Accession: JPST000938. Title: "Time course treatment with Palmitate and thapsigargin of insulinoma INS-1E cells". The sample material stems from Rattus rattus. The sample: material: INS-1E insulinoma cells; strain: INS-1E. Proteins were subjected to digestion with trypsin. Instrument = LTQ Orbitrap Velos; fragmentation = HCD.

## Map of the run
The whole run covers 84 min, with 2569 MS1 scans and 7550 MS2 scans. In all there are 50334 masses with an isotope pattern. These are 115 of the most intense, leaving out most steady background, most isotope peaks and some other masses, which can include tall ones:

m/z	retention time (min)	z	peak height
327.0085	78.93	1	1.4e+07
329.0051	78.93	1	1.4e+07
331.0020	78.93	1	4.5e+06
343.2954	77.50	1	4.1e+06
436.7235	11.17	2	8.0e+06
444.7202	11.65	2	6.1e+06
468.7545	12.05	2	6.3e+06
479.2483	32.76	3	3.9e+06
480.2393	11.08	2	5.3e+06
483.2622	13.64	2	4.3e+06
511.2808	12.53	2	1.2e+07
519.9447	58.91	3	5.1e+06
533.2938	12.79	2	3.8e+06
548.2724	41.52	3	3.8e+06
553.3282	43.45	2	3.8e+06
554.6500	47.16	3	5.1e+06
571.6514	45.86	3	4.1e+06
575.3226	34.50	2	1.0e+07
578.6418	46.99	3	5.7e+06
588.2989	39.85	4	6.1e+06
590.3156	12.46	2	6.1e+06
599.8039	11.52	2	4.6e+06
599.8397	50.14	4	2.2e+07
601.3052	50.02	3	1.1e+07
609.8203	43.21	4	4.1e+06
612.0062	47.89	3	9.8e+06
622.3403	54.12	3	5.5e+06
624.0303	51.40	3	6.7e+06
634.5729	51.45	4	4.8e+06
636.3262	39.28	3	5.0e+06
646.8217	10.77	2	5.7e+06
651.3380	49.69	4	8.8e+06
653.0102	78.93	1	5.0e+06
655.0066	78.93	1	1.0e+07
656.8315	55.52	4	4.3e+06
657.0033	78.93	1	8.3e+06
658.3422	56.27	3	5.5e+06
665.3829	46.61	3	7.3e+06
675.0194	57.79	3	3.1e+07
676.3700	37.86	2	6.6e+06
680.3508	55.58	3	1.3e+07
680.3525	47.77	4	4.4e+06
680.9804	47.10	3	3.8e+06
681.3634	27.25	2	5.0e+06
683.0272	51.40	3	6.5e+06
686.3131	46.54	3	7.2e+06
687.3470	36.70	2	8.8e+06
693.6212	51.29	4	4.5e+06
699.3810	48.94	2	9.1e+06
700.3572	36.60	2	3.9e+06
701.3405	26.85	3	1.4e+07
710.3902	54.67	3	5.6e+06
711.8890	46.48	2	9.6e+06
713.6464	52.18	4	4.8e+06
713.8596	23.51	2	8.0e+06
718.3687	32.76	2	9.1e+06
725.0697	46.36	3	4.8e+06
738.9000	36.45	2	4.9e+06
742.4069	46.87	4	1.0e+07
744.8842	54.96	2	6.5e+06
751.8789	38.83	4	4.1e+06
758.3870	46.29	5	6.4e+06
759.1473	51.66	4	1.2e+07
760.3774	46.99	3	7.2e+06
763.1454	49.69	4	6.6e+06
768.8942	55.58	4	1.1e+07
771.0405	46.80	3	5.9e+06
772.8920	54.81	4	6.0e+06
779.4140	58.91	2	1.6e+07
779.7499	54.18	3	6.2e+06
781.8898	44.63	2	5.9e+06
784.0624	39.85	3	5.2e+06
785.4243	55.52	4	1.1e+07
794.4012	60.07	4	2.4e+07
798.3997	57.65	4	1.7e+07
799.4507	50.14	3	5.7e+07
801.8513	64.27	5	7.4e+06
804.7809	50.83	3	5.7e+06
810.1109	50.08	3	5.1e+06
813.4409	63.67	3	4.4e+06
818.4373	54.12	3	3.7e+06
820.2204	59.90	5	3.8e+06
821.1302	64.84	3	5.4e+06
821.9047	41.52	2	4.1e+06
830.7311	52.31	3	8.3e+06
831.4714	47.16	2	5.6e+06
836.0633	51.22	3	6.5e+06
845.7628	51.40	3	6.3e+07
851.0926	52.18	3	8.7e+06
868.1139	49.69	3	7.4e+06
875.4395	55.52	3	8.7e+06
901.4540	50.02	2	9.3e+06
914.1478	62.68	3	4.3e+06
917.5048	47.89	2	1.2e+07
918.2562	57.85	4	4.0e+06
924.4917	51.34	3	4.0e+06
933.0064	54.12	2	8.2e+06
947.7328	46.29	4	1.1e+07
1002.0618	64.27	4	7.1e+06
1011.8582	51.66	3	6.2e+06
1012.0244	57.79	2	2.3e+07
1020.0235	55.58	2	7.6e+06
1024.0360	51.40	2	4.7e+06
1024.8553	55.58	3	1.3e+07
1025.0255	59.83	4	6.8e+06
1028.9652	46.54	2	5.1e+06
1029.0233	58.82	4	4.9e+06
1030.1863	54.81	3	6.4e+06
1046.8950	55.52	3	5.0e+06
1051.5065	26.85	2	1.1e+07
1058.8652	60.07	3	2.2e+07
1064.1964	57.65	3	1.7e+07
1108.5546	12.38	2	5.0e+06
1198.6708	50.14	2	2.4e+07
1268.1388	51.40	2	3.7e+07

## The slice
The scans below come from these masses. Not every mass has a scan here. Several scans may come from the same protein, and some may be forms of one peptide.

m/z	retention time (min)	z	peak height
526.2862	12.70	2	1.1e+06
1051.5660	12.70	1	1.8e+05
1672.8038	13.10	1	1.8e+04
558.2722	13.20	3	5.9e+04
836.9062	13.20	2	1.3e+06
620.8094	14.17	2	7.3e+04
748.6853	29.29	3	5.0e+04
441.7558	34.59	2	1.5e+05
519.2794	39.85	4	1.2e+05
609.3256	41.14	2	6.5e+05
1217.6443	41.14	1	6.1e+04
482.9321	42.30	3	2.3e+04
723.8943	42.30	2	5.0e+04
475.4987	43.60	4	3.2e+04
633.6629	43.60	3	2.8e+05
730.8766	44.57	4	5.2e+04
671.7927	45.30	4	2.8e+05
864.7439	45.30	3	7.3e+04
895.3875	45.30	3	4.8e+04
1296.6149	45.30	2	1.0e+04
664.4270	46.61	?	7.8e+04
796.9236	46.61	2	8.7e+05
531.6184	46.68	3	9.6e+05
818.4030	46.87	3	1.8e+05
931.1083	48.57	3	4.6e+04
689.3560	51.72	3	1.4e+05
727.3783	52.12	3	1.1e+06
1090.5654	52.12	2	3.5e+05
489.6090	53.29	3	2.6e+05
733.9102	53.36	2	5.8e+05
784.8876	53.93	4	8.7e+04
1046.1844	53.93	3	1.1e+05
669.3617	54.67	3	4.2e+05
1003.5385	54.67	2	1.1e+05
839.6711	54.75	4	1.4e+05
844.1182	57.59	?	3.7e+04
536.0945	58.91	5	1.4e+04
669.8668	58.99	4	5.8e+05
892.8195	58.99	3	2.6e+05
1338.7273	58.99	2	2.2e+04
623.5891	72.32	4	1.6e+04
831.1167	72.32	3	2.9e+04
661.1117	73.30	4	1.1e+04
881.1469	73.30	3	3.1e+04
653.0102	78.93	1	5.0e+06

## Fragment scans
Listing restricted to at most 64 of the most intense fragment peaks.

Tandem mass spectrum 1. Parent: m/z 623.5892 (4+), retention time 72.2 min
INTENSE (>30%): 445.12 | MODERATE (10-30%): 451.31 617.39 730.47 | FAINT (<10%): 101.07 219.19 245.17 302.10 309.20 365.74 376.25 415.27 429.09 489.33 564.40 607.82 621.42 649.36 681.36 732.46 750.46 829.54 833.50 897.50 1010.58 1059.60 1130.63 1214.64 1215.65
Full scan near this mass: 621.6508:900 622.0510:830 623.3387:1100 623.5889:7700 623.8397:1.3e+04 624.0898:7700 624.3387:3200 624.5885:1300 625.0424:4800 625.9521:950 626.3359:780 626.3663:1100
Likeliest peptide: [iTRAQ8plex]-ALQLVDDAFGM[Oxidation]LM[Oxidation]EGLK[iTRAQ8plex] - confident
From: Ectonucleotide pyrophosphatase/phosphodiesterase family member 3 (Enpp3, P97675, Rattus norvegicus)
Labelled peaks:
- Q immonium, 101.07
- internal DDA, 302.10
- b1, 376.25
- y1, 451.31
- b2, 489.33
- y2, 564.40
- y8 2+, 607.82
- b3, 617.39
- y3, 621.42
- y9-CH4SO 2+, 649.36
- y9 2+, 681.36
- b4, 730.47
- y4, 750.46
- b5, 829.54
- y5-CH4SO, 833.50
- y5, 897.50
- y6, 1010.58
- b7, 1059.60
- b8, 1130.63
- y8, 1214.64
- y8 isotope, 1215.65

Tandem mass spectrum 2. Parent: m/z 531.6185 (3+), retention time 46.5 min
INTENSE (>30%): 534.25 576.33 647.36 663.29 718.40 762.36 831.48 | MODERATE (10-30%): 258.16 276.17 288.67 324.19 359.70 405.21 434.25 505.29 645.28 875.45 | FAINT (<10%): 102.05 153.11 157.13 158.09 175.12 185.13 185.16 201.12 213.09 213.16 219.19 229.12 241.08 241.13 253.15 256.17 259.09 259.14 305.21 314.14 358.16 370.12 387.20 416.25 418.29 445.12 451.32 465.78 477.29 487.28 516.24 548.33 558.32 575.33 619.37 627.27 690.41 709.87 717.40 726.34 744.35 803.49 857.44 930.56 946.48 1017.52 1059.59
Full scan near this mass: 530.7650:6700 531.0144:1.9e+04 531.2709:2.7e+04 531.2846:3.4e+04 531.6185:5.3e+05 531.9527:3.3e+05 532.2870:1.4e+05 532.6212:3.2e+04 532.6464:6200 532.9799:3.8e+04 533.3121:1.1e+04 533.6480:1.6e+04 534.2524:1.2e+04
Likeliest peptide: [iTRAQ8plex]-EAAAALVEEETR - confident
From: Pre-mRNA-splicing factor SPF27 (Bcas2, F7F5E6, Rattus norvegicus)
Labelled peaks:
- E immonium, 102.05
- internal AL-CO, 157.13
- y1-NH3, 158.09
- y1, 175.12
- internal AL, 185.13
- internal LV-CO, 185.16
- internal VE-CO, 201.12
- internal LV, 213.16
- internal VE, 229.12
- internal EE-H2O, 241.08
- internal AAL, 256.17
- y2-H2O, 258.16
- internal EE, 259.09
- y2-NH3, 259.14
- y2, 276.17
- whole tag, 305.21
- internal VEE, 358.16
- y3-H2O, 387.20
- y3, 405.21
- b1, 434.25
- a2, 477.29
- b2-H2O, 487.28
- b2, 505.29
- y4-H2O, 516.24
- y4, 534.25
- a3, 548.33
- b3-H2O, 558.32
- b3, 576.33
- a4, 619.37
- y5-H2O, 645.28
- b4, 647.36
- y5, 663.29
- a5, 690.41
- b5, 718.40
- y6-H2O, 744.35
- y6, 762.36
- a6, 803.49
- b6, 831.48
- y7-H2O, 857.44
- y7, 875.45
- b7, 930.56
- y8, 946.48
- y9, 1017.52
- b8, 1059.59

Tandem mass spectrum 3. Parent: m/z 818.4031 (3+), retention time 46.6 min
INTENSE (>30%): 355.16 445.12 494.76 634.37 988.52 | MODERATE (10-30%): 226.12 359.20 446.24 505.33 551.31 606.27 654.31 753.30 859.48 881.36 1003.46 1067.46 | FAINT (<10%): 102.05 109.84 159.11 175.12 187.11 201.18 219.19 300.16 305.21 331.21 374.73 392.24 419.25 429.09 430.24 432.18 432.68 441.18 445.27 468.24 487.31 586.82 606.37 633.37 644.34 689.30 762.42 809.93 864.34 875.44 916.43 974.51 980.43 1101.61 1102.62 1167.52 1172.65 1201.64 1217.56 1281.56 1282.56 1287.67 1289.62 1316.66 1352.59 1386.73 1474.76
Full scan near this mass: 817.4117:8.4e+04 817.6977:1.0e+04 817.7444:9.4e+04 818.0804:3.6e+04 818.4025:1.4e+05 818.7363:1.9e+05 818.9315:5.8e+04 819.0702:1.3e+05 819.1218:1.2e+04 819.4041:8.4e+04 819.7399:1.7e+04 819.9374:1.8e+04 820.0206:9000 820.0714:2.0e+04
Likeliest peptide: [iTRAQ8plex]-SLEPQEIADVSVQM[Oxidation]C[Carbamidomethyl]SPSR - confident
From: Protein ILRUN (Ilrun, A0A8J8XEJ8, Rattus norvegicus)
Labelled peaks:
- E immonium, 102.05
- internal VS-CO, 159.11
- y1, 175.12
- internal VS, 187.11
- internal PQ, 226.12
- internal IAD, 300.16
- whole tag, 305.21
- internal EPQ, 355.16
- y3, 359.20
- b1, 392.24
- y7-H2O 2+, 432.18
- y7-H2O 2+ isotope, 432.68
- y7 2+, 441.18
- y4, 446.24
- internal LEPQ, 468.24
- b2-H2O, 487.31
- b2, 505.33
- y5, 606.27
- a3, 606.37
- b3, 634.37
- internal PQEIAD, 654.31
- y6-CH4SO, 689.30
- y6, 753.30
- b5, 859.48
- y7-NH3, 864.34
- y7, 881.36
- y8-CH4SO, 916.43
- y8, 980.43
- b6, 988.52
- y9-CH4SO, 1003.46
- y9, 1067.46
- b7, 1101.61
- b7 isotope, 1102.62
- b8, 1172.65
- y11-CH4SO, 1217.56
- y11, 1281.56
- y11 isotope, 1282.56
- b9, 1287.67
- y12, 1352.59
- b10, 1386.73

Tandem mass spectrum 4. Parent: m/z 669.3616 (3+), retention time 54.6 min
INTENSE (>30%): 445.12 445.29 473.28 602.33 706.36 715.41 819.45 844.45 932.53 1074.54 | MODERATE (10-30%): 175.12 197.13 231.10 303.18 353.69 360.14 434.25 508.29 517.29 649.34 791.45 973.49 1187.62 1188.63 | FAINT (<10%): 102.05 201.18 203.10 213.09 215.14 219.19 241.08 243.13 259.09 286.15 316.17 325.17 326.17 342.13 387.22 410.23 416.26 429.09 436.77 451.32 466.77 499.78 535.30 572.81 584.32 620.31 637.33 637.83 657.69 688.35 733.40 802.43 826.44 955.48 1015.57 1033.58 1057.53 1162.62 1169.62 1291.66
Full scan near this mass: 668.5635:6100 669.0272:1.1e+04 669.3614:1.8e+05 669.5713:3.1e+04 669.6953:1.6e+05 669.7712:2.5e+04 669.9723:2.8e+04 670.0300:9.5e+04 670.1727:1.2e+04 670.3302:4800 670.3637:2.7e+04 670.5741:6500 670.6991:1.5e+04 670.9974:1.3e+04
Likeliest peptide: [iTRAQ8plex]-ETNGLLTEELEGLQR - confident
From: Mitotic arrest deficient 1 like 1 (Mad1l1, A0A8I6A596, Rattus norvegicus)
Labelled peaks:
- E immonium, 102.05
- y1, 175.12
- internal LT-H2O, 197.13
- internal TE-CO, 203.10
- internal TE-H2O, 213.09
- internal LT, 215.14
- internal TE, 231.10
- internal EE-H2O, 241.08
- internal EL, 243.13
- internal EE, 259.09
- y2-NH3, 286.15
- y2, 303.18
- internal TEE-H2O, 342.13
- internal TEE, 360.14
- y3, 416.26
- b1, 434.25
- y4, 473.28
- b2-H2O, 517.29
- b2, 535.30
- y5-H2O, 584.32
- y5, 602.33
- b3, 649.34
- b4-H2O, 688.35
- b4, 706.36
- y6, 715.41
- a5, 791.45
- b5-NH3, 802.43
- b5, 819.45
- y7-H2O, 826.44
- y7, 844.45
- b6, 932.53
- y8-H2O, 955.48
- y8, 973.49
- b7-H2O, 1015.57
- b7, 1033.58
- y9-NH3, 1057.53
- y9, 1074.54
- b8, 1162.62
- y10-H2O, 1169.62
- y10, 1187.62
- y10 isotope, 1188.63
- b9, 1291.66

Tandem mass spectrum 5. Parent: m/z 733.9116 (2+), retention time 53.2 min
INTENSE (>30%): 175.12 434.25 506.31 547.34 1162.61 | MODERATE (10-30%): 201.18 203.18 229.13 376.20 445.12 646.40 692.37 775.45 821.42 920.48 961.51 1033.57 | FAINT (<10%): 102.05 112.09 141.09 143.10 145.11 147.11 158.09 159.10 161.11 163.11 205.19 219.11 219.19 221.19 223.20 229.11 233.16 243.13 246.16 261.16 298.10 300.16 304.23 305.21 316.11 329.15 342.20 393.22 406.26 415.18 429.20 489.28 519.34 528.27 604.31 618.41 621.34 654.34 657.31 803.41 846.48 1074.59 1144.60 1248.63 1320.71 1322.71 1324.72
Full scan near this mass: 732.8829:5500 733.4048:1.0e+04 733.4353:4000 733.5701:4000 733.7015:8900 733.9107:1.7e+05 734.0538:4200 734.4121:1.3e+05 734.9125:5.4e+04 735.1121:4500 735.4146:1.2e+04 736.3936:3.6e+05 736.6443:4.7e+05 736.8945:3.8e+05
Likeliest peptide: [iTRAQ8plex]-ELVEADLFAR - confident
From: E3 ubiquitin-protein ligase RNF14 (Rnf14, A6J3G1, Rattus norvegicus)
Labelled peaks:
- E immonium, 102.05
- R-NH3 immonium, 112.09
- y1-NH3, 158.09
- y1, 175.12
- internal FA, 219.11
- y2-NH3, 229.13
- internal LF-CO, 233.16
- y2, 246.16
- internal LF, 261.16
- internal EAD-H2O, 298.10
- internal VEA, 300.16
- whole tag, 305.21
- internal EAD, 316.11
- internal LVE, 342.20
- y3-NH3, 376.20
- y3, 393.22
- a1, 406.26
- internal VEAD, 415.18
- internal EADL, 429.20
- b1, 434.25
- y4-NH3, 489.28
- y4, 506.31
- a2, 519.34
- b2, 547.34
- y5-NH3, 604.31
- a3, 618.41
- y5, 621.34
- b3, 646.40
- y6, 692.37
- b4, 775.45
- y7-H2O, 803.41
- y7, 821.42
- b5, 846.48
- y8, 920.48
- b6, 961.51
- y9, 1033.57
- b7, 1074.59

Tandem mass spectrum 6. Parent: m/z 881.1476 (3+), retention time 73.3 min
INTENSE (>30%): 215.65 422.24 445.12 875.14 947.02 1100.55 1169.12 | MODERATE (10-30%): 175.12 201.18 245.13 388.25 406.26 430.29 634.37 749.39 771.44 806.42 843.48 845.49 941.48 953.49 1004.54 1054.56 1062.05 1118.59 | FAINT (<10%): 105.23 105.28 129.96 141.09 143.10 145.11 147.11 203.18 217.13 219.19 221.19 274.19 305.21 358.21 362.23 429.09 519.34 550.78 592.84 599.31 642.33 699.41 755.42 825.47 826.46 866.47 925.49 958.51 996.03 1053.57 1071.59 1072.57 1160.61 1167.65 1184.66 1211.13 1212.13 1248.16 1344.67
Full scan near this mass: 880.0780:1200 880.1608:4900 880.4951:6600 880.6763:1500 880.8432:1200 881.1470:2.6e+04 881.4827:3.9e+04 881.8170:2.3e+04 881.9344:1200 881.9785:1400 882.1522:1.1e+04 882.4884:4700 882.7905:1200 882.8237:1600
Likeliest peptide: [iTRAQ8plex]-TLDDGFFPFIILDAINDRVR - confident
From: YLP motif-containing protein 1 (Ylpm1, P0CB49, Rattus norvegicus)
Labelled peaks:
- y1, 175.12
- y3 2+, 215.65
- internal FP-CO, 217.13
- internal FP, 245.13
- y2, 274.19
- whole tag, 305.21
- internal PFI, 358.21
- b1, 406.26
- y7 2+, 422.24
- y3, 430.29
- b2, 519.34
- y10 2+, 592.84
- b3, 634.37
- y5-NH3, 642.33
- internal PFIILD, 699.41
- b4, 749.39
- y6-NH3, 755.42
- y13 2+, 771.44
- b5, 806.42
- y7-H2O, 825.47
- y7-NH3, 826.46
- y7, 843.48
- prec-H2O 3+, 875.14
- a6, 925.49
- y8-NH3, 941.48
- y16 2+, 947.02
- b6, 953.49
- y8, 958.51
- y17-NH3 2+, 996.03
- y17 2+, 1004.54
- y9-NH3, 1054.56
- y18 2+, 1062.05
- y9, 1071.59
- a7, 1072.57
- b7, 1100.55
- y19 2+, 1118.59
- y10-NH3, 1167.65
- b9, 1344.67

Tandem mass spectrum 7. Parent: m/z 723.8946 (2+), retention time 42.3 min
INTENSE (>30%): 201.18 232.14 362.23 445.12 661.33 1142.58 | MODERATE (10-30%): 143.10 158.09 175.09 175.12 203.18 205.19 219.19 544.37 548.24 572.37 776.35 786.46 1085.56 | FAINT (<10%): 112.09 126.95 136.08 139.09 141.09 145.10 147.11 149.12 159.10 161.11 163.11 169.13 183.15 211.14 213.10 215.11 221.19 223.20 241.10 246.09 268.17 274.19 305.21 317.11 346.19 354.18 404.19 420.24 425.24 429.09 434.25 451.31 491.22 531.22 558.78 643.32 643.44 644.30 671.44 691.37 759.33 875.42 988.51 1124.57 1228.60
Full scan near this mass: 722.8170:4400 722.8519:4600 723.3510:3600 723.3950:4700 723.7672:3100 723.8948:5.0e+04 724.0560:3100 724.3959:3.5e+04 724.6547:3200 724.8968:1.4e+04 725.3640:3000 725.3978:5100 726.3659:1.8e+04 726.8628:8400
Likeliest peptide: [iTRAQ8plex]-GPLVDIGSGDGR - confident
From: ATP synthase subunit C lysine N-methyltransferase (Atpsckmt, D3ZLY0, Rattus norvegicus)
Labelled peaks:
- R-NH3 immonium, 112.09
- y1-NH3, 158.09
- y1, 175.12
- internal PL-CO, 183.15
- internal PL, 211.14
- y2-NH3, 215.11
- y2, 232.14
- whole tag, 305.21
- internal GSGD, 317.11
- b1, 362.23
- y4, 404.19
- internal PLVD, 425.24
- y5, 491.22
- y6-NH3, 531.22
- a3, 544.37
- y6, 548.24
- b3, 572.37
- y7-H2O, 643.32
- a4, 643.44
- y7-NH3, 644.30
- y7, 661.33
- b4, 671.44
- y8-NH3, 759.33
- y8, 776.35
- b5, 786.46
- y9, 875.42
- y10, 988.51
- y11, 1085.56

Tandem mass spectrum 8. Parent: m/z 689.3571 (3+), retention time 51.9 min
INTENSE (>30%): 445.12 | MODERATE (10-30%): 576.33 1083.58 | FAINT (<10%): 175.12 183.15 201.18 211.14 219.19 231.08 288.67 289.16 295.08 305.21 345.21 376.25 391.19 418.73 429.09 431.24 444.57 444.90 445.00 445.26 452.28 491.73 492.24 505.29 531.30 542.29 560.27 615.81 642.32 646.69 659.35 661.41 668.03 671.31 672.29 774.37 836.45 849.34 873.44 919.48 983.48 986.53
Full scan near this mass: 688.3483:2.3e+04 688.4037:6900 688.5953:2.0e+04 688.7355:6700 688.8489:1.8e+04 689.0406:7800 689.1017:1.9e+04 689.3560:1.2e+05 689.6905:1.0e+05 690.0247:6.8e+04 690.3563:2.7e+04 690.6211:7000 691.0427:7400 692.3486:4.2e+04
Likeliest peptide: [iTRAQ8plex]-AEALM[Oxidation]M[Oxidation]PLVDQLENR - confident
From: HEAT repeat-containing protein 1 (Heatr1, M0R3U0, Rattus norvegicus)
Labelled peaks:
- y1, 175.12
- y2, 289.16
- whole tag, 305.21
- b1, 376.25
- b2, 505.29
- y9 2+, 542.29
- b3, 576.33
- y10 2+, 615.81
- y5-NH3, 642.32
- y5, 659.35
- prec-CH4SO 3+, 668.03
- y6, 774.37
- b5, 836.45
- y7, 873.44
- b6-CH4SO, 919.48
- b6, 983.48
- y8, 986.53
- y9, 1083.58

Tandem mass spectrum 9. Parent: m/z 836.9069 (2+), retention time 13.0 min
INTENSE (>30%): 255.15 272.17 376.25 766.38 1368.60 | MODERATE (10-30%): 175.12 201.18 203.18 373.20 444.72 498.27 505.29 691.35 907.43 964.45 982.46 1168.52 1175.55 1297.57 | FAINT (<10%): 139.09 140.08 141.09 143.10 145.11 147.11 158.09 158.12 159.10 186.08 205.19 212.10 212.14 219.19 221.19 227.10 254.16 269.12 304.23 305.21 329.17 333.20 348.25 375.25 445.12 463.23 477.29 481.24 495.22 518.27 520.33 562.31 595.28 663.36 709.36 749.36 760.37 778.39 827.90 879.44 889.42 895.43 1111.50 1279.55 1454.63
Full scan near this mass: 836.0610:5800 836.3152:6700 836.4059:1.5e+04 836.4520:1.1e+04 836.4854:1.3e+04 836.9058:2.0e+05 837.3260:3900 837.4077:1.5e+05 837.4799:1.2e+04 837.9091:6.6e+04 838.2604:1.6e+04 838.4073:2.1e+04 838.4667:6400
Likeliest peptide: [iTRAQ8plex]-AEGESEGPNPEPR - confident
From: Serine and arginine rich splicing factor 4 (Srsf4, G3V798, Rattus norvegicus)
Labelled peaks:
- y1-NH3, 158.09
- y1, 175.12
- internal PN, 212.10
- internal PE, 227.10
- y2-H2O, 254.16
- y2-NH3, 255.15
- internal GPN, 269.12
- y2, 272.17
- whole tag, 305.21
- a1, 348.25
- b1, 376.25
- a2, 477.29
- y4-NH3, 481.24
- y4, 498.27
- b2, 505.29
- b3, 562.31
- y5-NH3, 595.28
- a4, 663.36
- b4, 691.35
- y6, 709.36
- y7-NH3, 749.36
- b5-H2O, 760.37
- y7, 766.38
- b5, 778.39
- prec-H2O 2+, 827.90
- a6, 879.44
- b6-H2O, 889.42
- y8, 895.43
- b6, 907.43
- b7, 964.45
- y9, 982.46
- y10, 1111.50
- y11, 1168.52
- b9, 1175.55
- y12-H2O, 1279.55
- y12, 1297.57

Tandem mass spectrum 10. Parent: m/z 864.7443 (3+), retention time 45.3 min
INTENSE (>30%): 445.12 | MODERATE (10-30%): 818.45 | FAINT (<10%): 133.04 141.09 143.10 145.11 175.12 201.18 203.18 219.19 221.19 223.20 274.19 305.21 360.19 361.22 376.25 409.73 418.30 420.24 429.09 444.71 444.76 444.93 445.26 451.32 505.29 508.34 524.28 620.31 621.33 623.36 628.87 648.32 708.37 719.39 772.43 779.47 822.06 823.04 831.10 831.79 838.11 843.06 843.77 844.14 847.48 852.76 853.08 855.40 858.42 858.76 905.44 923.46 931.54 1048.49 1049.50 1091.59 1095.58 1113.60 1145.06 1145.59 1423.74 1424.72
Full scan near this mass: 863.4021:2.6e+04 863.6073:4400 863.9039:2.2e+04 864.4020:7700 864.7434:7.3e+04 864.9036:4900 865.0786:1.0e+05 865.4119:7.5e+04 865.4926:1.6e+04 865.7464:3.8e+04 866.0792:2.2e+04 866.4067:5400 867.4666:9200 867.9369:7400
Likeliest peptide: [iTRAQ8plex]-DAEVVLC[Carbamidomethyl]GGTESM[Oxidation]SQSPYSVR - confident
From: 3-ketoacyl-CoA thiolase, mitochondrial (Acaa2, P13437, Rattus norvegicus)
Labelled peaks:
- C(cam) immonium, 133.04
- y1, 175.12
- y2, 274.19
- whole tag, 305.21
- y3, 361.22
- b1, 420.24
- y4, 524.28
- b3, 620.31
- y5, 621.33
- y6, 708.37
- b4, 719.39
- b5, 818.45
- y8-H2O, 905.44
- y8, 923.46
- b6, 931.54

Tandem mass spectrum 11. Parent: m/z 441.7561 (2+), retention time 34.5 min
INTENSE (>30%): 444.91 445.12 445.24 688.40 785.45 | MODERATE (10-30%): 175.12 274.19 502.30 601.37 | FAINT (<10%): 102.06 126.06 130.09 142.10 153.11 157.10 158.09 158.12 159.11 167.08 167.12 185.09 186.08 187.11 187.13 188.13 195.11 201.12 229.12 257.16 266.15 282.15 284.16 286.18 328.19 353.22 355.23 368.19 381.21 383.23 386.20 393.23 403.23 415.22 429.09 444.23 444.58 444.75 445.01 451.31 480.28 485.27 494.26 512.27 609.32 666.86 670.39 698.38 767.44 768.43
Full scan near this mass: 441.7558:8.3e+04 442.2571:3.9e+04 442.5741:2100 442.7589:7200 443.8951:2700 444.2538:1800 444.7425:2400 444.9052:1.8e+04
Likeliest peptide: [Acetyl]-ALPGLDVR - leaning
From: Synaptic Ras GTPase activating protein 1 (Syngap1, A0ABK0M863, Rattus norvegicus), if the peptide is right
Labelled peaks:
- y1-NH3, 158.09
- y1, 175.12
- y2-NH3, 257.16
- y2, 274.19
- a4, 353.22
- b4, 381.21
- y4-NH3, 485.27
- y4, 502.30
- b6, 609.32

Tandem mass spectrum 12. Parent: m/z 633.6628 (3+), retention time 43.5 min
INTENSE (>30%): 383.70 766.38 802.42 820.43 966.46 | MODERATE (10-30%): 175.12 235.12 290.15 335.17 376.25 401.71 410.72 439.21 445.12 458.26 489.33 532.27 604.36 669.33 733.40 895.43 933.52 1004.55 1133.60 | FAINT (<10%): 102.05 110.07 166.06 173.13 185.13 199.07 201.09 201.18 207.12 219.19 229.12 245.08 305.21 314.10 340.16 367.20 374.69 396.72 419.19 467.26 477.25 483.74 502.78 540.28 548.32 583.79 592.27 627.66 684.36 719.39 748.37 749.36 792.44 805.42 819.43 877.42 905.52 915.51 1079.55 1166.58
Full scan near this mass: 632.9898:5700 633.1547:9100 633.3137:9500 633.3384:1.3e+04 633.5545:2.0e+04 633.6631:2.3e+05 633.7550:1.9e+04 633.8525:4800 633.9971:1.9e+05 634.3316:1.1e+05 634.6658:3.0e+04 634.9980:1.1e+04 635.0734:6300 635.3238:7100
Likeliest peptide: [iTRAQ8plex]-ALDESLAEPHLEDR - confident
From: PML nuclear body scaffold (Pml, F1M589, Rattus norvegicus)
Labelled peaks:
- E immonium, 102.05
- H immonium, 110.07
- y1, 175.12
- internal LA, 185.13
- internal AE, 201.09
- internal PH-CO, 207.12
- internal LD, 229.12
- internal PH, 235.12
- internal DE, 245.08
- y2, 290.15
- whole tag, 305.21
- y5 2+, 335.17
- y6-H2O 2+, 374.69
- b1, 376.25
- y6 2+, 383.70
- y3, 419.19
- y7-H2O 2+, 439.21
- internal EPHL, 477.25
- y8 2+, 483.74
- b2, 489.33
- y4, 532.27
- y9 2+, 540.28
- y10 2+, 583.79
- internal PHLED, 592.27
- b3, 604.36
- prec-H2O 3+, 627.66
- y5, 669.33
- b10 2+, 684.36
- b4, 733.40
- y6-H2O, 748.37
- y6-NH3, 749.36
- y6, 766.38
- a5, 792.44
- b5-H2O, 802.42
- b12 2+, 805.42
- b5, 820.43
- y7-H2O, 877.42
- y7, 895.43
- a6, 905.52
- b6-H2O, 915.51
- b6, 933.52
- y8, 966.46
- b7, 1004.55
- y9, 1079.55
- b8, 1133.60
- y10, 1166.58

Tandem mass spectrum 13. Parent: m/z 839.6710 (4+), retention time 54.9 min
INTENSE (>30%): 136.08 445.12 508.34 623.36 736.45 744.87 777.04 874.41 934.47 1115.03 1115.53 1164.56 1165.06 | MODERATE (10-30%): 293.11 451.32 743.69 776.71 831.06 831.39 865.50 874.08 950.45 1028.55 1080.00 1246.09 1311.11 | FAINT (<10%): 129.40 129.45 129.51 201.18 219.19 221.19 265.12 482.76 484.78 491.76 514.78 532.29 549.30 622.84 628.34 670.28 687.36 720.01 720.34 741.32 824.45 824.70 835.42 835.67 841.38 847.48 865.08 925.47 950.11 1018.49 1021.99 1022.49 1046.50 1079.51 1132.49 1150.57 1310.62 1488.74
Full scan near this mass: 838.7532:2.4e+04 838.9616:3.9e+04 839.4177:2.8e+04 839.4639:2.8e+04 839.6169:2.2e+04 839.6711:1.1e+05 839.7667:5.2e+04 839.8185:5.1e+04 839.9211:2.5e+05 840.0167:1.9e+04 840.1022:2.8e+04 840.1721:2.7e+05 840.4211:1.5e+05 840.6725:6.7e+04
Likeliest peptide: [iTRAQ8plex]-RGFGFVEFEDPRDADDAVYELDGK[iTRAQ8plex] - confident
From: Serine/arginine-rich splicing factor 5 (Srsf5, Q09167, Rattus norvegicus)
Labelled peaks:
- Y immonium, 136.08
- internal YE-CO, 265.12
- internal YE, 293.11
- y1, 451.32
- b6 2+, 484.78
- y2, 508.34
- y6 2+, 514.78
- b7 2+, 549.30
- b8 2+, 622.84
- y3, 623.36
- internal PRDADD, 670.28
- b9 2+, 687.36
- b16 3+, 720.01
- b16 3+ isotope, 720.34
- y4, 736.45
- b17 3+, 743.69
- b10 2+, 744.87
- b18 3+, 776.71
- b18 3+ isotope, 777.04
- b19 3+, 831.06
- b19 3+ isotope, 831.39
- prec-NH3 4+, 835.42
- prec-NH3 4+ isotope, 835.67
- y5-H2O, 847.48
- y5, 865.50
- b20 3+, 874.08
- b20 3+ isotope, 874.41
- y14-H2O 2+, 925.47
- y14 2+, 934.47
- b22 3+, 950.11
- b22 3+ isotope, 950.45
- b15 2+, 1021.99
- b15 2+ isotope, 1022.49
- y6, 1028.55
- b16 2+, 1079.51
- b16 2+ isotope, 1080.00
- b17 2+, 1115.03
- b17 2+ isotope, 1115.53
- b18 2+, 1164.56
- b18 2+ isotope, 1165.06
- b19 2+, 1246.09
- b20 2+, 1310.62
- b20 2+ isotope, 1311.11
- b10, 1488.74

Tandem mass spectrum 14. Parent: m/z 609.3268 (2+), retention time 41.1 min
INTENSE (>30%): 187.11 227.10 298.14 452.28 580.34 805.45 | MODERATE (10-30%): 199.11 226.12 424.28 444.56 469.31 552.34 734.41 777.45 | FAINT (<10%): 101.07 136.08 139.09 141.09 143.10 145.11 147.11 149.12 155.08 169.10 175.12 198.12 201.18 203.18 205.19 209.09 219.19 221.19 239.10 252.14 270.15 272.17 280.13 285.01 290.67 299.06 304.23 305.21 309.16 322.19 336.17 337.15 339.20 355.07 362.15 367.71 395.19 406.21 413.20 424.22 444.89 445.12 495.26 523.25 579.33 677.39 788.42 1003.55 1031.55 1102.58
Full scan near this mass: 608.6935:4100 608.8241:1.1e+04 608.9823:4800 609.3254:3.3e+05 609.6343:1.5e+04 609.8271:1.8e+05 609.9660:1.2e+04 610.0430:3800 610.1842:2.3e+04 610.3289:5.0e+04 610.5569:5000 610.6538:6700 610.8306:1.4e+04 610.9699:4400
Likeliest peptide: [iTRAQ8plex]-FQPGAPEAP - confident
From: Mitogen-activated protein kinase 3 (Mapk3, P21708, Rattus norvegicus)
Labelled peaks:
- Q immonium, 101.07
- internal PG, 155.08
- y2-H2O, 169.10
- y2, 187.11
- internal QP-CO, 198.12
- internal PE-CO, 199.11
- internal PE-H2O, 209.09
- internal QP, 226.12
- internal PE, 227.10
- y3-H2O, 298.14
- whole tag, 305.21
- y4-H2O, 395.19
- y4, 413.20
- a1, 424.28
- b1, 452.28
- y6-H2O, 523.25
- a2, 552.34
- b2, 580.34
- b3, 677.39
- b4, 734.41
- a5, 777.45
- b5-NH3, 788.42
- b5, 805.45
- a7, 1003.55
- b7, 1031.55
- b8, 1102.58

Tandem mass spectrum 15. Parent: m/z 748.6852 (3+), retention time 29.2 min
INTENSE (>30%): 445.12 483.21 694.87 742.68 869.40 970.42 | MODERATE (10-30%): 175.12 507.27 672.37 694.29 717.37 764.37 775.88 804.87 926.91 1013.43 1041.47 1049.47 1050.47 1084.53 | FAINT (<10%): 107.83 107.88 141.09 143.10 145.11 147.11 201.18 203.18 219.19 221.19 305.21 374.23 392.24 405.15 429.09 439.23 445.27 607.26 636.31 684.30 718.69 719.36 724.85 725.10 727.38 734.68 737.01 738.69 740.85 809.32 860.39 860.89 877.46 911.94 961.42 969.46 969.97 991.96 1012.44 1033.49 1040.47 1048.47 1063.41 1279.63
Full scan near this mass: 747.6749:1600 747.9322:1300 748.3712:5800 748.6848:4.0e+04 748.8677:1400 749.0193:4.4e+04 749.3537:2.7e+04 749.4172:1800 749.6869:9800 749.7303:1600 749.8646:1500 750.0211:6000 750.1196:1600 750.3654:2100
Likeliest peptide: [iTRAQ8plex]-SDEQLSSLDRDSGQC[Carbamidomethyl]SR - confident
From: CRK SH3-binding GNRP (Rapgef1, F1M8L9, Rattus norvegicus)
Labelled peaks:
- y1, 175.12
- whole tag, 305.21
- b1, 392.24
- y8 2+, 483.21
- b2, 507.27
- y5, 607.26
- b3, 636.31
- y12 2+, 684.30
- y6, 694.29
- y13 2+, 740.85
- prec-H2O 3+, 742.68
- b4, 764.37
- b11 2+, 775.88
- y14 2+, 804.87
- y7, 809.32
- y15-H2O 2+, 860.39
- y15-NH3 2+, 860.89
- y15 2+, 869.40
- b5, 877.46
- b14 2+, 911.94
- y16 2+, 926.91
- b15 2+, 991.96
- y9-NH3, 1063.41
- b9, 1279.63

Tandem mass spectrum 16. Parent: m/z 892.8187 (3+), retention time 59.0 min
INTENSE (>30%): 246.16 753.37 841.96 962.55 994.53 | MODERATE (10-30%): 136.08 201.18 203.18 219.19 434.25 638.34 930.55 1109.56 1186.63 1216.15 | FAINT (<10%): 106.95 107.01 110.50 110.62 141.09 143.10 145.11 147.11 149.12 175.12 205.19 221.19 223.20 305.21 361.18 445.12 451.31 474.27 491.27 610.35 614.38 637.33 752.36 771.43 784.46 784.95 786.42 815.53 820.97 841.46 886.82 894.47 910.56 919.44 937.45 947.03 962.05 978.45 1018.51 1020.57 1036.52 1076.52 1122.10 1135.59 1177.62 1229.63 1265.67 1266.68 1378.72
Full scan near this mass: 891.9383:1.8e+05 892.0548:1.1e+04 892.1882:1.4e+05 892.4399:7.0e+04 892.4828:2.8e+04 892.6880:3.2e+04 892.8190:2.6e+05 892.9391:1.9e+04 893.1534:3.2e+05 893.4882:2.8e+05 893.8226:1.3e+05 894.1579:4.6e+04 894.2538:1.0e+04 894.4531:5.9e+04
Likeliest peptide: [iTRAQ8plex]-EGFDPSVVK[iTRAQ8plex]DPLFYLDAR - confident
From: Arachidonate--CoA ligase (Slc27a4, A6JTS4, Rattus norvegicus)
Labelled peaks:
- Y immonium, 136.08
- y1, 175.12
- y2, 246.16
- whole tag, 305.21
- y3, 361.18
- b1, 434.25
- y4, 474.27
- b2, 491.27
- a3, 610.35
- y5, 637.33
- b3, 638.34
- b4, 753.37
- y10 2+, 771.43
- internal PSVVK[iTRAQ8plex], 815.53
- y11 2+, 820.97
- b10 2+, 841.96
- prec-H2O 3+, 886.82
- b6-H2O, 919.44
- internal PSVVK[iTRAQ8plex]D, 930.55
- b6, 937.45
- b12 2+, 947.03
- y14 2+, 962.55
- y8, 994.53
- b7-H2O, 1018.51
- b13 2+, 1020.57
- b7, 1036.52
- y9, 1109.56
- y17 2+, 1122.10
- b8, 1135.59
- b16 2+, 1216.15

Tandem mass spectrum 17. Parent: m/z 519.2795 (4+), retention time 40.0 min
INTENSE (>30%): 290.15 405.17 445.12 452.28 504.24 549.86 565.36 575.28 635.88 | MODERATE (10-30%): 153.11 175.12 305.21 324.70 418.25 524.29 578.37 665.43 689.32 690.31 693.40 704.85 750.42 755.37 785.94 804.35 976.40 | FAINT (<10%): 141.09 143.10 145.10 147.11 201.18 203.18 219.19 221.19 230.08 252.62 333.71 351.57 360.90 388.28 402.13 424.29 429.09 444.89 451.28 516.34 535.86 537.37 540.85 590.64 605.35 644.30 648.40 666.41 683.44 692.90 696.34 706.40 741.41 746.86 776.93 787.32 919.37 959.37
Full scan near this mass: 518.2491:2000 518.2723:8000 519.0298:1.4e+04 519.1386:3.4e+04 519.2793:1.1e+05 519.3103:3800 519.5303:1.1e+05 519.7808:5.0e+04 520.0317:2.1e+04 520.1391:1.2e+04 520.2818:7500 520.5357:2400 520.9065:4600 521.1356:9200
Likeliest peptide: [iTRAQ8plex]-FLTK[iTRAQ8plex]GDNN[Deamidated]AVDDR - tentative; or [iTRAQ8plex]-FLTK[iTRAQ8plex]GDN[Deamidated]NAVDDR - tentative
From: Signal peptidase complex catalytic subunit SEC11A (Sec11a, P42667, Rattus norvegicus)
Labelled peaks, assuming the first:
- y1, 175.12
- internal DN, 230.08
- y4 2+, 252.62
- y2, 290.15
- whole tag, 305.21
- internal GDNN[Deamidated], 402.13
- y3, 405.17
- a1, 424.29
- b1, 452.28
- y4, 504.24
- a2, 537.37
- b4-H2O 2+, 540.85
- b4 2+, 549.86
- b2, 565.36
- y5, 575.28
- b5 2+, 578.37
- internal K[iTRAQ8plex]GD, 605.35
- b6 2+, 635.88
- b3-H2O, 648.40
- b3, 666.41
- y6, 690.31
- b7 2+, 692.90
- b7 2+ isotope, 693.40
- y10-NH3 2+, 696.34
- y10 2+, 704.85
- internal TK[iTRAQ8plex]GD, 706.40
- b8-H2O 2+, 741.41
- y11-NH3 2+, 746.86
- b8 2+, 750.42
- y11 2+, 755.37
- b9-H2O 2+, 776.93
- b9 2+, 785.94
- y7-NH3, 787.32
- y7, 804.35
- y8, 919.37
- y9-NH3, 959.37
- y9, 976.40

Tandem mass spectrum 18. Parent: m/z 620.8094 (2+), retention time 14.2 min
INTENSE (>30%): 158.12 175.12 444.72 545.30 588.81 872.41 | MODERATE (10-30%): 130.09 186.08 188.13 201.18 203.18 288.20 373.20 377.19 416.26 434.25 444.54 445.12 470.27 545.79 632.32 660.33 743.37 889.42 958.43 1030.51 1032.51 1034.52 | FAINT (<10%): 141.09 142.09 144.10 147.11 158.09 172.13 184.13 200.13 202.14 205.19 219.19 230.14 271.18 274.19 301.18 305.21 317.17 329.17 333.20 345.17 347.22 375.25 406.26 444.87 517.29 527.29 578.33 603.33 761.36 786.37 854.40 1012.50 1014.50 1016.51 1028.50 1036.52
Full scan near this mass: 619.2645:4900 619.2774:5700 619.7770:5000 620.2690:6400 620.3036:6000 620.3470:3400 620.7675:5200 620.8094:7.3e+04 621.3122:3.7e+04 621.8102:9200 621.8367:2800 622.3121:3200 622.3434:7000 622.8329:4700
Likeliest peptide: [iTRAQ8plex]-EM[Oxidation]DEQIR - confident
From: Tropomyosin alpha-3 chain (Tpm3, Q63610, Rattus norvegicus)
Labelled peaks:
- y1-NH3, 158.09
- y1, 175.12
- y2-NH3, 271.18
- y2, 288.20
- whole tag, 305.21
- a1, 406.26
- y3, 416.26
- b1, 434.25
- b2-CH4SO, 517.29
- y4-H2O, 527.29
- y4, 545.30
- prec-CH4SO 2+, 588.81
- b3-CH4SO, 632.32
- y5, 660.33
- y6-CH4SO, 743.37
- b4-CH4SO, 761.36
- b5-CH4SO, 889.42

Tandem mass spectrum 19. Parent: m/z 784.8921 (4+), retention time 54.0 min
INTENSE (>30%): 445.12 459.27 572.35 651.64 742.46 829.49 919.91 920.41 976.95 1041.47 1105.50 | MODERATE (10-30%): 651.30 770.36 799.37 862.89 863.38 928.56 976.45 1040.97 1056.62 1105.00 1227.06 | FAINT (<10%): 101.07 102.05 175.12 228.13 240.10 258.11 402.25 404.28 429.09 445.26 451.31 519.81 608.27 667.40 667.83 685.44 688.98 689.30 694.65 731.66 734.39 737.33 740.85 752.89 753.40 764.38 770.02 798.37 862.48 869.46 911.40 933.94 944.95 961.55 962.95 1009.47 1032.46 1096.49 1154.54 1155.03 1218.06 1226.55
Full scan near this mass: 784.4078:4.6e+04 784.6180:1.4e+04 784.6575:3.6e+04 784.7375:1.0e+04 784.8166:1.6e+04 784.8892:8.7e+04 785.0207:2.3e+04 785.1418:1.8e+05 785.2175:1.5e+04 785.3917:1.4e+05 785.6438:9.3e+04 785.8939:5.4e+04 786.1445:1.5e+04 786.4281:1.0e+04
Likeliest peptide: [iTRAQ8plex]-VTNDARENEM[Oxidation]DENLEQVSGIIGNLR - confident
From: Synaptosomal-associated protein 25 (Snap25, P60881, Rattus norvegicus)
Labelled peaks:
- Q immonium, 101.07
- E immonium, 102.05
- y1, 175.12
- internal NL, 228.13
- internal EQ-H2O, 240.10
- internal EQ, 258.11
- y3, 402.25
- b1, 404.28
- y4, 459.27
- y10-H2O 2+, 519.81
- y5, 572.35
- y6, 685.44
- b4, 734.39
- b10 2+, 740.85
- y7, 742.46
- b11 2+, 798.37
- y8, 829.49
- b12 2+, 862.89
- b12 2+ isotope, 863.38
- b13-NH3 2+, 911.40
- b13 2+, 919.91
- b13 2+ isotope, 920.41
- y9, 928.56
- b14 2+, 976.45
- b14 2+ isotope, 976.95
- b15-NH3 2+, 1032.46
- b15 2+, 1040.97
- b15 2+ isotope, 1041.47
- y10, 1056.62
- b16-NH3 2+, 1096.49
- b16 2+, 1105.00
- b16 2+ isotope, 1105.50
- b17 2+, 1154.54
- b17 2+ isotope, 1155.03
- b19-NH3 2+, 1218.06
- b19 2+, 1226.55
- b19 2+ isotope, 1227.06

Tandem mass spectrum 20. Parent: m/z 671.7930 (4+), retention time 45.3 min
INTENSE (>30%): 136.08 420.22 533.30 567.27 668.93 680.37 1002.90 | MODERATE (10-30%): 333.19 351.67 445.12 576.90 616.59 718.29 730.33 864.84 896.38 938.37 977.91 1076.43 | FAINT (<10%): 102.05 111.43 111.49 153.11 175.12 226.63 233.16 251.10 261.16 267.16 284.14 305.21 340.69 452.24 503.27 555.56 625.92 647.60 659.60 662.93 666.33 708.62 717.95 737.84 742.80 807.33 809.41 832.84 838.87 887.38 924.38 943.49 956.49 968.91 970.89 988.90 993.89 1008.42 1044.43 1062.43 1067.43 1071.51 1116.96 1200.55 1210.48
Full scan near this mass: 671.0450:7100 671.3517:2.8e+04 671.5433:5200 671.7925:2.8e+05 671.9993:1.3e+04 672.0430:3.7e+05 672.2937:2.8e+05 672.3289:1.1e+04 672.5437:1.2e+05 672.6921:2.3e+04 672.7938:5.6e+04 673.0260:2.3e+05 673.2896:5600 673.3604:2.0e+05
Likeliest peptide: [iTRAQ8plex]-M[Oxidation]DYYDSDHHEDFEFISGTR - confident
From: Bifunctional 3'-phosphoadenosine 5'-phosphosulfate synthase 1 (Papss1, A0A0G2K0L0, Rattus norvegicus)
Labelled peaks:
- E immonium, 102.05
- Y immonium, 136.08
- y1, 175.12
- internal FI-CO, 233.16
- internal FI, 261.16
- y5 2+, 267.16
- whole tag, 305.21
- y3, 333.19
- y6 2+, 340.69
- y4, 420.22
- b1, 452.24
- b2-CH4SO, 503.27
- y5, 533.30
- b2, 567.27
- b11 3+, 576.90
- b12 3+, 625.92
- b3-CH4SO, 666.33
- b13 3+, 668.93
- y6, 680.37
- b14 3+, 717.95
- b14 3+ isotope, 718.29
- b3, 730.33
- y12 2+, 737.84
- b9 2+, 742.80
- b10 2+, 807.33
- y7, 809.41
- y14 2+, 838.87
- b11 2+, 864.84
- y15-H2O 2+, 887.38
- y15 2+, 896.38
- b12 2+, 938.37
- y8, 956.49
- y16-H2O 2+, 968.91
- y16 2+, 977.91
- b13-H2O 2+, 993.89
- b13 2+, 1002.90
- b5, 1008.42
- b14-H2O 2+, 1067.43
- y9, 1071.51
- b14 2+, 1076.43
- y18 2+, 1116.96
- y10, 1200.55
- b7, 1210.48

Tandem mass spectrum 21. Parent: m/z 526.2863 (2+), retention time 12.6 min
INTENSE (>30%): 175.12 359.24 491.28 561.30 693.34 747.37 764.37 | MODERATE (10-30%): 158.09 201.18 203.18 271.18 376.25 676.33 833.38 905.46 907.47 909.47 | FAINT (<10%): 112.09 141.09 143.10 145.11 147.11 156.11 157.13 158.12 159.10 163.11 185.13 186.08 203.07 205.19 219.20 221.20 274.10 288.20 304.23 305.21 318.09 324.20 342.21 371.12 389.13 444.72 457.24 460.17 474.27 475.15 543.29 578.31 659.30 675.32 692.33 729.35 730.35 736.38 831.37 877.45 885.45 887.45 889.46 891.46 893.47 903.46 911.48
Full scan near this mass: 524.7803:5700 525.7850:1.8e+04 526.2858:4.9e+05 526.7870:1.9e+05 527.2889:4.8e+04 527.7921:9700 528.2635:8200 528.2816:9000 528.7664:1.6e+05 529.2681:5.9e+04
Likeliest peptide: [iTRAQ8plex]-ADSDAIR - confident
From: 55 kDa erythrocyte membrane protein (Mpp1, Q6F6B2, Rattus norvegicus)
Labelled peaks:
- R-NH3 immonium, 112.09
- internal AI-CO, 157.13
- y1-NH3, 158.09
- y1, 175.12
- internal AI, 185.13
- internal DS, 203.07
- y2-NH3, 271.18
- internal SDA, 274.10
- y2, 288.20
- whole tag, 305.21
- internal DSD, 318.09
- y3-NH3, 342.21
- y3, 359.24
- b1, 376.25
- internal DSDA, 389.13
- y4-NH3, 457.24
- y4, 474.27
- b2, 491.28
- y5-H2O, 543.29
- y5, 561.30
- b3, 578.31
- y6-NH3, 659.30
- b4-H2O, 675.32
- y6, 676.33
- b4, 693.34
- a5, 736.38
- b5, 764.37
- b6, 877.45

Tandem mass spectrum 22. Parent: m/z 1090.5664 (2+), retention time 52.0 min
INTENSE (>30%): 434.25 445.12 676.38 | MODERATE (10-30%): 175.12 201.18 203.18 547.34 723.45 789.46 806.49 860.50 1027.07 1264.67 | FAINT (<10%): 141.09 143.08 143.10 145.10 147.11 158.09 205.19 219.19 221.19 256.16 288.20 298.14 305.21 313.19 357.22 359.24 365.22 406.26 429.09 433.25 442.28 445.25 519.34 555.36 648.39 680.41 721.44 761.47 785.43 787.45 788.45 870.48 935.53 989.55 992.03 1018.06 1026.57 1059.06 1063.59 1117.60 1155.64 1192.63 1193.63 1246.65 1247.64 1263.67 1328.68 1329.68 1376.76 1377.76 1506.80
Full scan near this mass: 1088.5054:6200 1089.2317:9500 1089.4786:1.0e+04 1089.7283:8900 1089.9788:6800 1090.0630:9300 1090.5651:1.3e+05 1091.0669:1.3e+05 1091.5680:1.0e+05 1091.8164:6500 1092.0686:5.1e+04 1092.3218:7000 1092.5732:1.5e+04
Likeliest peptide: [iTRAQ8plex]-EIEIAEQEM[Oxidation]PALM[Oxidation]ALR - confident
From: Adenosylhomocysteinase-like 2 (Ahcyl2, A0A8I6ABA9, Rattus norvegicus)
Labelled peaks:
- y1-NH3, 158.09
- y1, 175.12
- y2, 288.20
- whole tag, 305.21
- y3, 359.24
- a1, 406.26
- b1, 434.25
- y4-CH4SO, 442.28
- a2, 519.34
- b2, 547.34
- y5-CH4SO, 555.36
- a3, 648.39
- b3, 676.38
- y7-CH4SO, 723.45
- a4, 761.47
- y7, 787.45
- b4, 789.46
- b5, 860.50
- y8-CH4SO, 870.48
- b6, 989.55
- b7, 1117.60
- b8, 1246.65
- b8 isotope, 1247.64
- b9-CH4SO, 1329.68

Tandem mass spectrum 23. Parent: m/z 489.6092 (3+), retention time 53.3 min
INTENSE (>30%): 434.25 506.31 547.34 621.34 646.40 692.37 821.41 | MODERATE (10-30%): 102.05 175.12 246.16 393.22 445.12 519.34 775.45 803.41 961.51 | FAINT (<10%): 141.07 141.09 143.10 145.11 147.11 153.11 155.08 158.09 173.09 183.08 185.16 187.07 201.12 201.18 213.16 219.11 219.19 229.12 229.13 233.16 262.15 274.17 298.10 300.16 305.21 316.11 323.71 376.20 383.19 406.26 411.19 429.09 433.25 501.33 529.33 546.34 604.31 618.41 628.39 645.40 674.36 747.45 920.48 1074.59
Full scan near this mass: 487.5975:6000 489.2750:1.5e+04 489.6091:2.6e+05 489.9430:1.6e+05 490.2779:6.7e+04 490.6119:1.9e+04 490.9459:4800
Same neutral mass as scan 5, at another charge and at about the same time. The peaks in common include that scan's y1, y2, y3, y4, y5, y6, y7 and y8.
Likeliest peptide: [iTRAQ8plex]-ELVEADLFAR - confident
From: E3 ubiquitin-protein ligase RNF14 (Rnf14, A6J3G1, Rattus norvegicus)
Labelled peaks:
- E immonium, 102.05
- y1-NH3, 158.09
- y1, 175.12
- internal LV-CO, 185.16
- internal AD, 187.07
- internal VE-CO, 201.12
- internal LV, 213.16
- internal FA, 219.11
- internal VE, 229.12
- y2, 246.16
- internal EAD-H2O, 298.10
- internal VEA, 300.16
- whole tag, 305.21
- internal EAD, 316.11
- y3-NH3, 376.20
- y3, 393.22
- a1, 406.26
- b1, 434.25
- y4, 506.31
- a2, 519.34
- b2-H2O, 529.33
- b2, 547.34
- y5-NH3, 604.31
- a3, 618.41
- y5, 621.34
- b3-H2O, 628.39
- b3, 646.40
- y6-H2O, 674.36
- y6, 692.37
- a4, 747.45
- b4, 775.45
- y7-H2O, 803.41
- y7, 821.41
- y8, 920.48
- b6, 961.51
- b7, 1074.59

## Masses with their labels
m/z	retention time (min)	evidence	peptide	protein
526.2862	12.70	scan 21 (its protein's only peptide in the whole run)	[iTRAQ8plex]-ADSDAIR	Mpp1 (rests on one peptide)
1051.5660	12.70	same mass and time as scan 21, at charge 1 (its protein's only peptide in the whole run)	[iTRAQ8plex]-ADSDAIR	Mpp1 (rests on one peptide)
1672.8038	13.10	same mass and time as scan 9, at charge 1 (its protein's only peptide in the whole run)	[iTRAQ8plex]-AEGESEGPNPEPR	Srsf4 (rests on one peptide)
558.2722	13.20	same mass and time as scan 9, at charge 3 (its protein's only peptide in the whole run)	[iTRAQ8plex]-AEGESEGPNPEPR	Srsf4 (rests on one peptide)
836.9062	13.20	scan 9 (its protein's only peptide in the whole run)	[iTRAQ8plex]-AEGESEGPNPEPR	Srsf4 (rests on one peptide)
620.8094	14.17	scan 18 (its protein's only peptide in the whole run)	[iTRAQ8plex]-EM[Oxidation]DEQIR	Tpm3 (rests on one peptide)
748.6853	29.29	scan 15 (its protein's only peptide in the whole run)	[iTRAQ8plex]-SDEQLSSLDRDSGQC[Carbamidomethyl]SR	Rapgef1 (rests on one peptide)
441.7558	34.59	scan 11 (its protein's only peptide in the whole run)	[Acetyl]-ALPGLDVR (uncertain)	Syngap1, if the peptide is right (rests on one peptide)
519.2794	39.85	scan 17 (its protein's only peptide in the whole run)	[iTRAQ8plex]-FLTK[iTRAQ8plex]GDNN[Deamidated]AVDDR (site uncertain)	Sec11a (rests on one peptide)
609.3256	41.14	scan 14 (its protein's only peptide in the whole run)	[iTRAQ8plex]-FQPGAPEAP	Mapk3 (rests on one peptide)
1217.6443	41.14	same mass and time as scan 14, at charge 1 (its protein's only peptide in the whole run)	[iTRAQ8plex]-FQPGAPEAP	Mapk3 (rests on one peptide)
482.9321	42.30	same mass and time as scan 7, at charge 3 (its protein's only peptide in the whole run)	[iTRAQ8plex]-GPLVDIGSGDGR	Atpsckmt (rests on one peptide)
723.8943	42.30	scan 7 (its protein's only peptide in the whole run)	[iTRAQ8plex]-GPLVDIGSGDGR	Atpsckmt (rests on one peptide)
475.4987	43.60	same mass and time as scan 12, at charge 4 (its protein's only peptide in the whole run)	[iTRAQ8plex]-ALDESLAEPHLEDR	Pml (rests on one peptide)
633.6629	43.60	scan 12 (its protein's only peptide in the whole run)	[iTRAQ8plex]-ALDESLAEPHLEDR	Pml (rests on one peptide)
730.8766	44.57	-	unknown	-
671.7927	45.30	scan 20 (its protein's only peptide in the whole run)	[iTRAQ8plex]-M[Oxidation]DYYDSDHHEDFEFISGTR	Papss1 (rests on one peptide)
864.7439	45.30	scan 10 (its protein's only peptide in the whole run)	[iTRAQ8plex]-DAEVVLC[Carbamidomethyl]GGTESM[Oxidation]SQSPYSVR	Acaa2 (rests on one peptide)
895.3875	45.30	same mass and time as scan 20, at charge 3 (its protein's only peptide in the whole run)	[iTRAQ8plex]-M[Oxidation]DYYDSDHHEDFEFISGTR	Papss1 (rests on one peptide)
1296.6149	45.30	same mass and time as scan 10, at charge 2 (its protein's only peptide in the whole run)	[iTRAQ8plex]-DAEVVLC[Carbamidomethyl]GGTESM[Oxidation]SQSPYSVR	Acaa2 (rests on one peptide)
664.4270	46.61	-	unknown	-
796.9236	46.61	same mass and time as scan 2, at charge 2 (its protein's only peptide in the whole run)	[iTRAQ8plex]-EAAAALVEEETR	Bcas2 (rests on one peptide)
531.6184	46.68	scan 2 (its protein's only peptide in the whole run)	[iTRAQ8plex]-EAAAALVEEETR	Bcas2 (rests on one peptide)
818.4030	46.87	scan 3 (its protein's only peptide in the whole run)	[iTRAQ8plex]-SLEPQEIADVSVQM[Oxidation]C[Carbamidomethyl]SPSR	Ilrun (rests on one peptide)
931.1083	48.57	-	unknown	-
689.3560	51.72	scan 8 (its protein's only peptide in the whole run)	[iTRAQ8plex]-AEALM[Oxidation]M[Oxidation]PLVDQLENR	Heatr1 (rests on one peptide)
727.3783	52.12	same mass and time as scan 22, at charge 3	[iTRAQ8plex]-EIEIAEQEM[Oxidation]PALM[Oxidation]ALR	Ahcyl2
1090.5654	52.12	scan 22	[iTRAQ8plex]-EIEIAEQEM[Oxidation]PALM[Oxidation]ALR	Ahcyl2
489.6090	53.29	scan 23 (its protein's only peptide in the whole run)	[iTRAQ8plex]-ELVEADLFAR	Rnf14 (rests on one peptide)
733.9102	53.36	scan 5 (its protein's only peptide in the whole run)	[iTRAQ8plex]-ELVEADLFAR	Rnf14 (rests on one peptide)
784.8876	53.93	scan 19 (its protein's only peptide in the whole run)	[iTRAQ8plex]-VTNDARENEM[Oxidation]DENLEQVSGIIGNLR	Snap25 (rests on one peptide)
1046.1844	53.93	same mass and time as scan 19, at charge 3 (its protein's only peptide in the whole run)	[iTRAQ8plex]-VTNDARENEM[Oxidation]DENLEQVSGIIGNLR	Snap25 (rests on one peptide)
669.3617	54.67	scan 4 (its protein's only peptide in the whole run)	[iTRAQ8plex]-ETNGLLTEELEGLQR	Mad1l1 (rests on one peptide)
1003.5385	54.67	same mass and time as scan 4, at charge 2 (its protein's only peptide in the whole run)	[iTRAQ8plex]-ETNGLLTEELEGLQR	Mad1l1 (rests on one peptide)
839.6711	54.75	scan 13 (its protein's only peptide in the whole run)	[iTRAQ8plex]-RGFGFVEFEDPRDADDAVYELDGK[iTRAQ8plex]	Srsf5 (rests on one peptide)
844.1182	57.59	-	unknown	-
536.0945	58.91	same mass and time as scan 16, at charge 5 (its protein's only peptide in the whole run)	[iTRAQ8plex]-EGFDPSVVK[iTRAQ8plex]DPLFYLDAR	Slc27a4 (rests on one peptide)
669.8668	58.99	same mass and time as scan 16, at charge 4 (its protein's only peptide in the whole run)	[iTRAQ8plex]-EGFDPSVVK[iTRAQ8plex]DPLFYLDAR	Slc27a4 (rests on one peptide)
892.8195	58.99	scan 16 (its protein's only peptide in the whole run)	[iTRAQ8plex]-EGFDPSVVK[iTRAQ8plex]DPLFYLDAR	Slc27a4 (rests on one peptide)
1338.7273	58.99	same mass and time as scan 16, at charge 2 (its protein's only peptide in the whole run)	[iTRAQ8plex]-EGFDPSVVK[iTRAQ8plex]DPLFYLDAR	Slc27a4 (rests on one peptide)
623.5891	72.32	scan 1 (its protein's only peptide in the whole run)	[iTRAQ8plex]-ALQLVDDAFGM[Oxidation]LM[Oxidation]EGLK[iTRAQ8plex]	Enpp3 (rests on one peptide)
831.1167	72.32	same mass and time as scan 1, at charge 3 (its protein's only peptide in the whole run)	[iTRAQ8plex]-ALQLVDDAFGM[Oxidation]LM[Oxidation]EGLK[iTRAQ8plex]	Enpp3 (rests on one peptide)
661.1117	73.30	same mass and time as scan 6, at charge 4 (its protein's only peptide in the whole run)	[iTRAQ8plex]-TLDDGFFPFIILDAINDRVR	Ylpm1 (rests on one peptide)
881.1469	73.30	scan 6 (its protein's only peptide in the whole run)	[iTRAQ8plex]-TLDDGFFPFIILDAINDRVR	Ylpm1 (rests on one peptide)
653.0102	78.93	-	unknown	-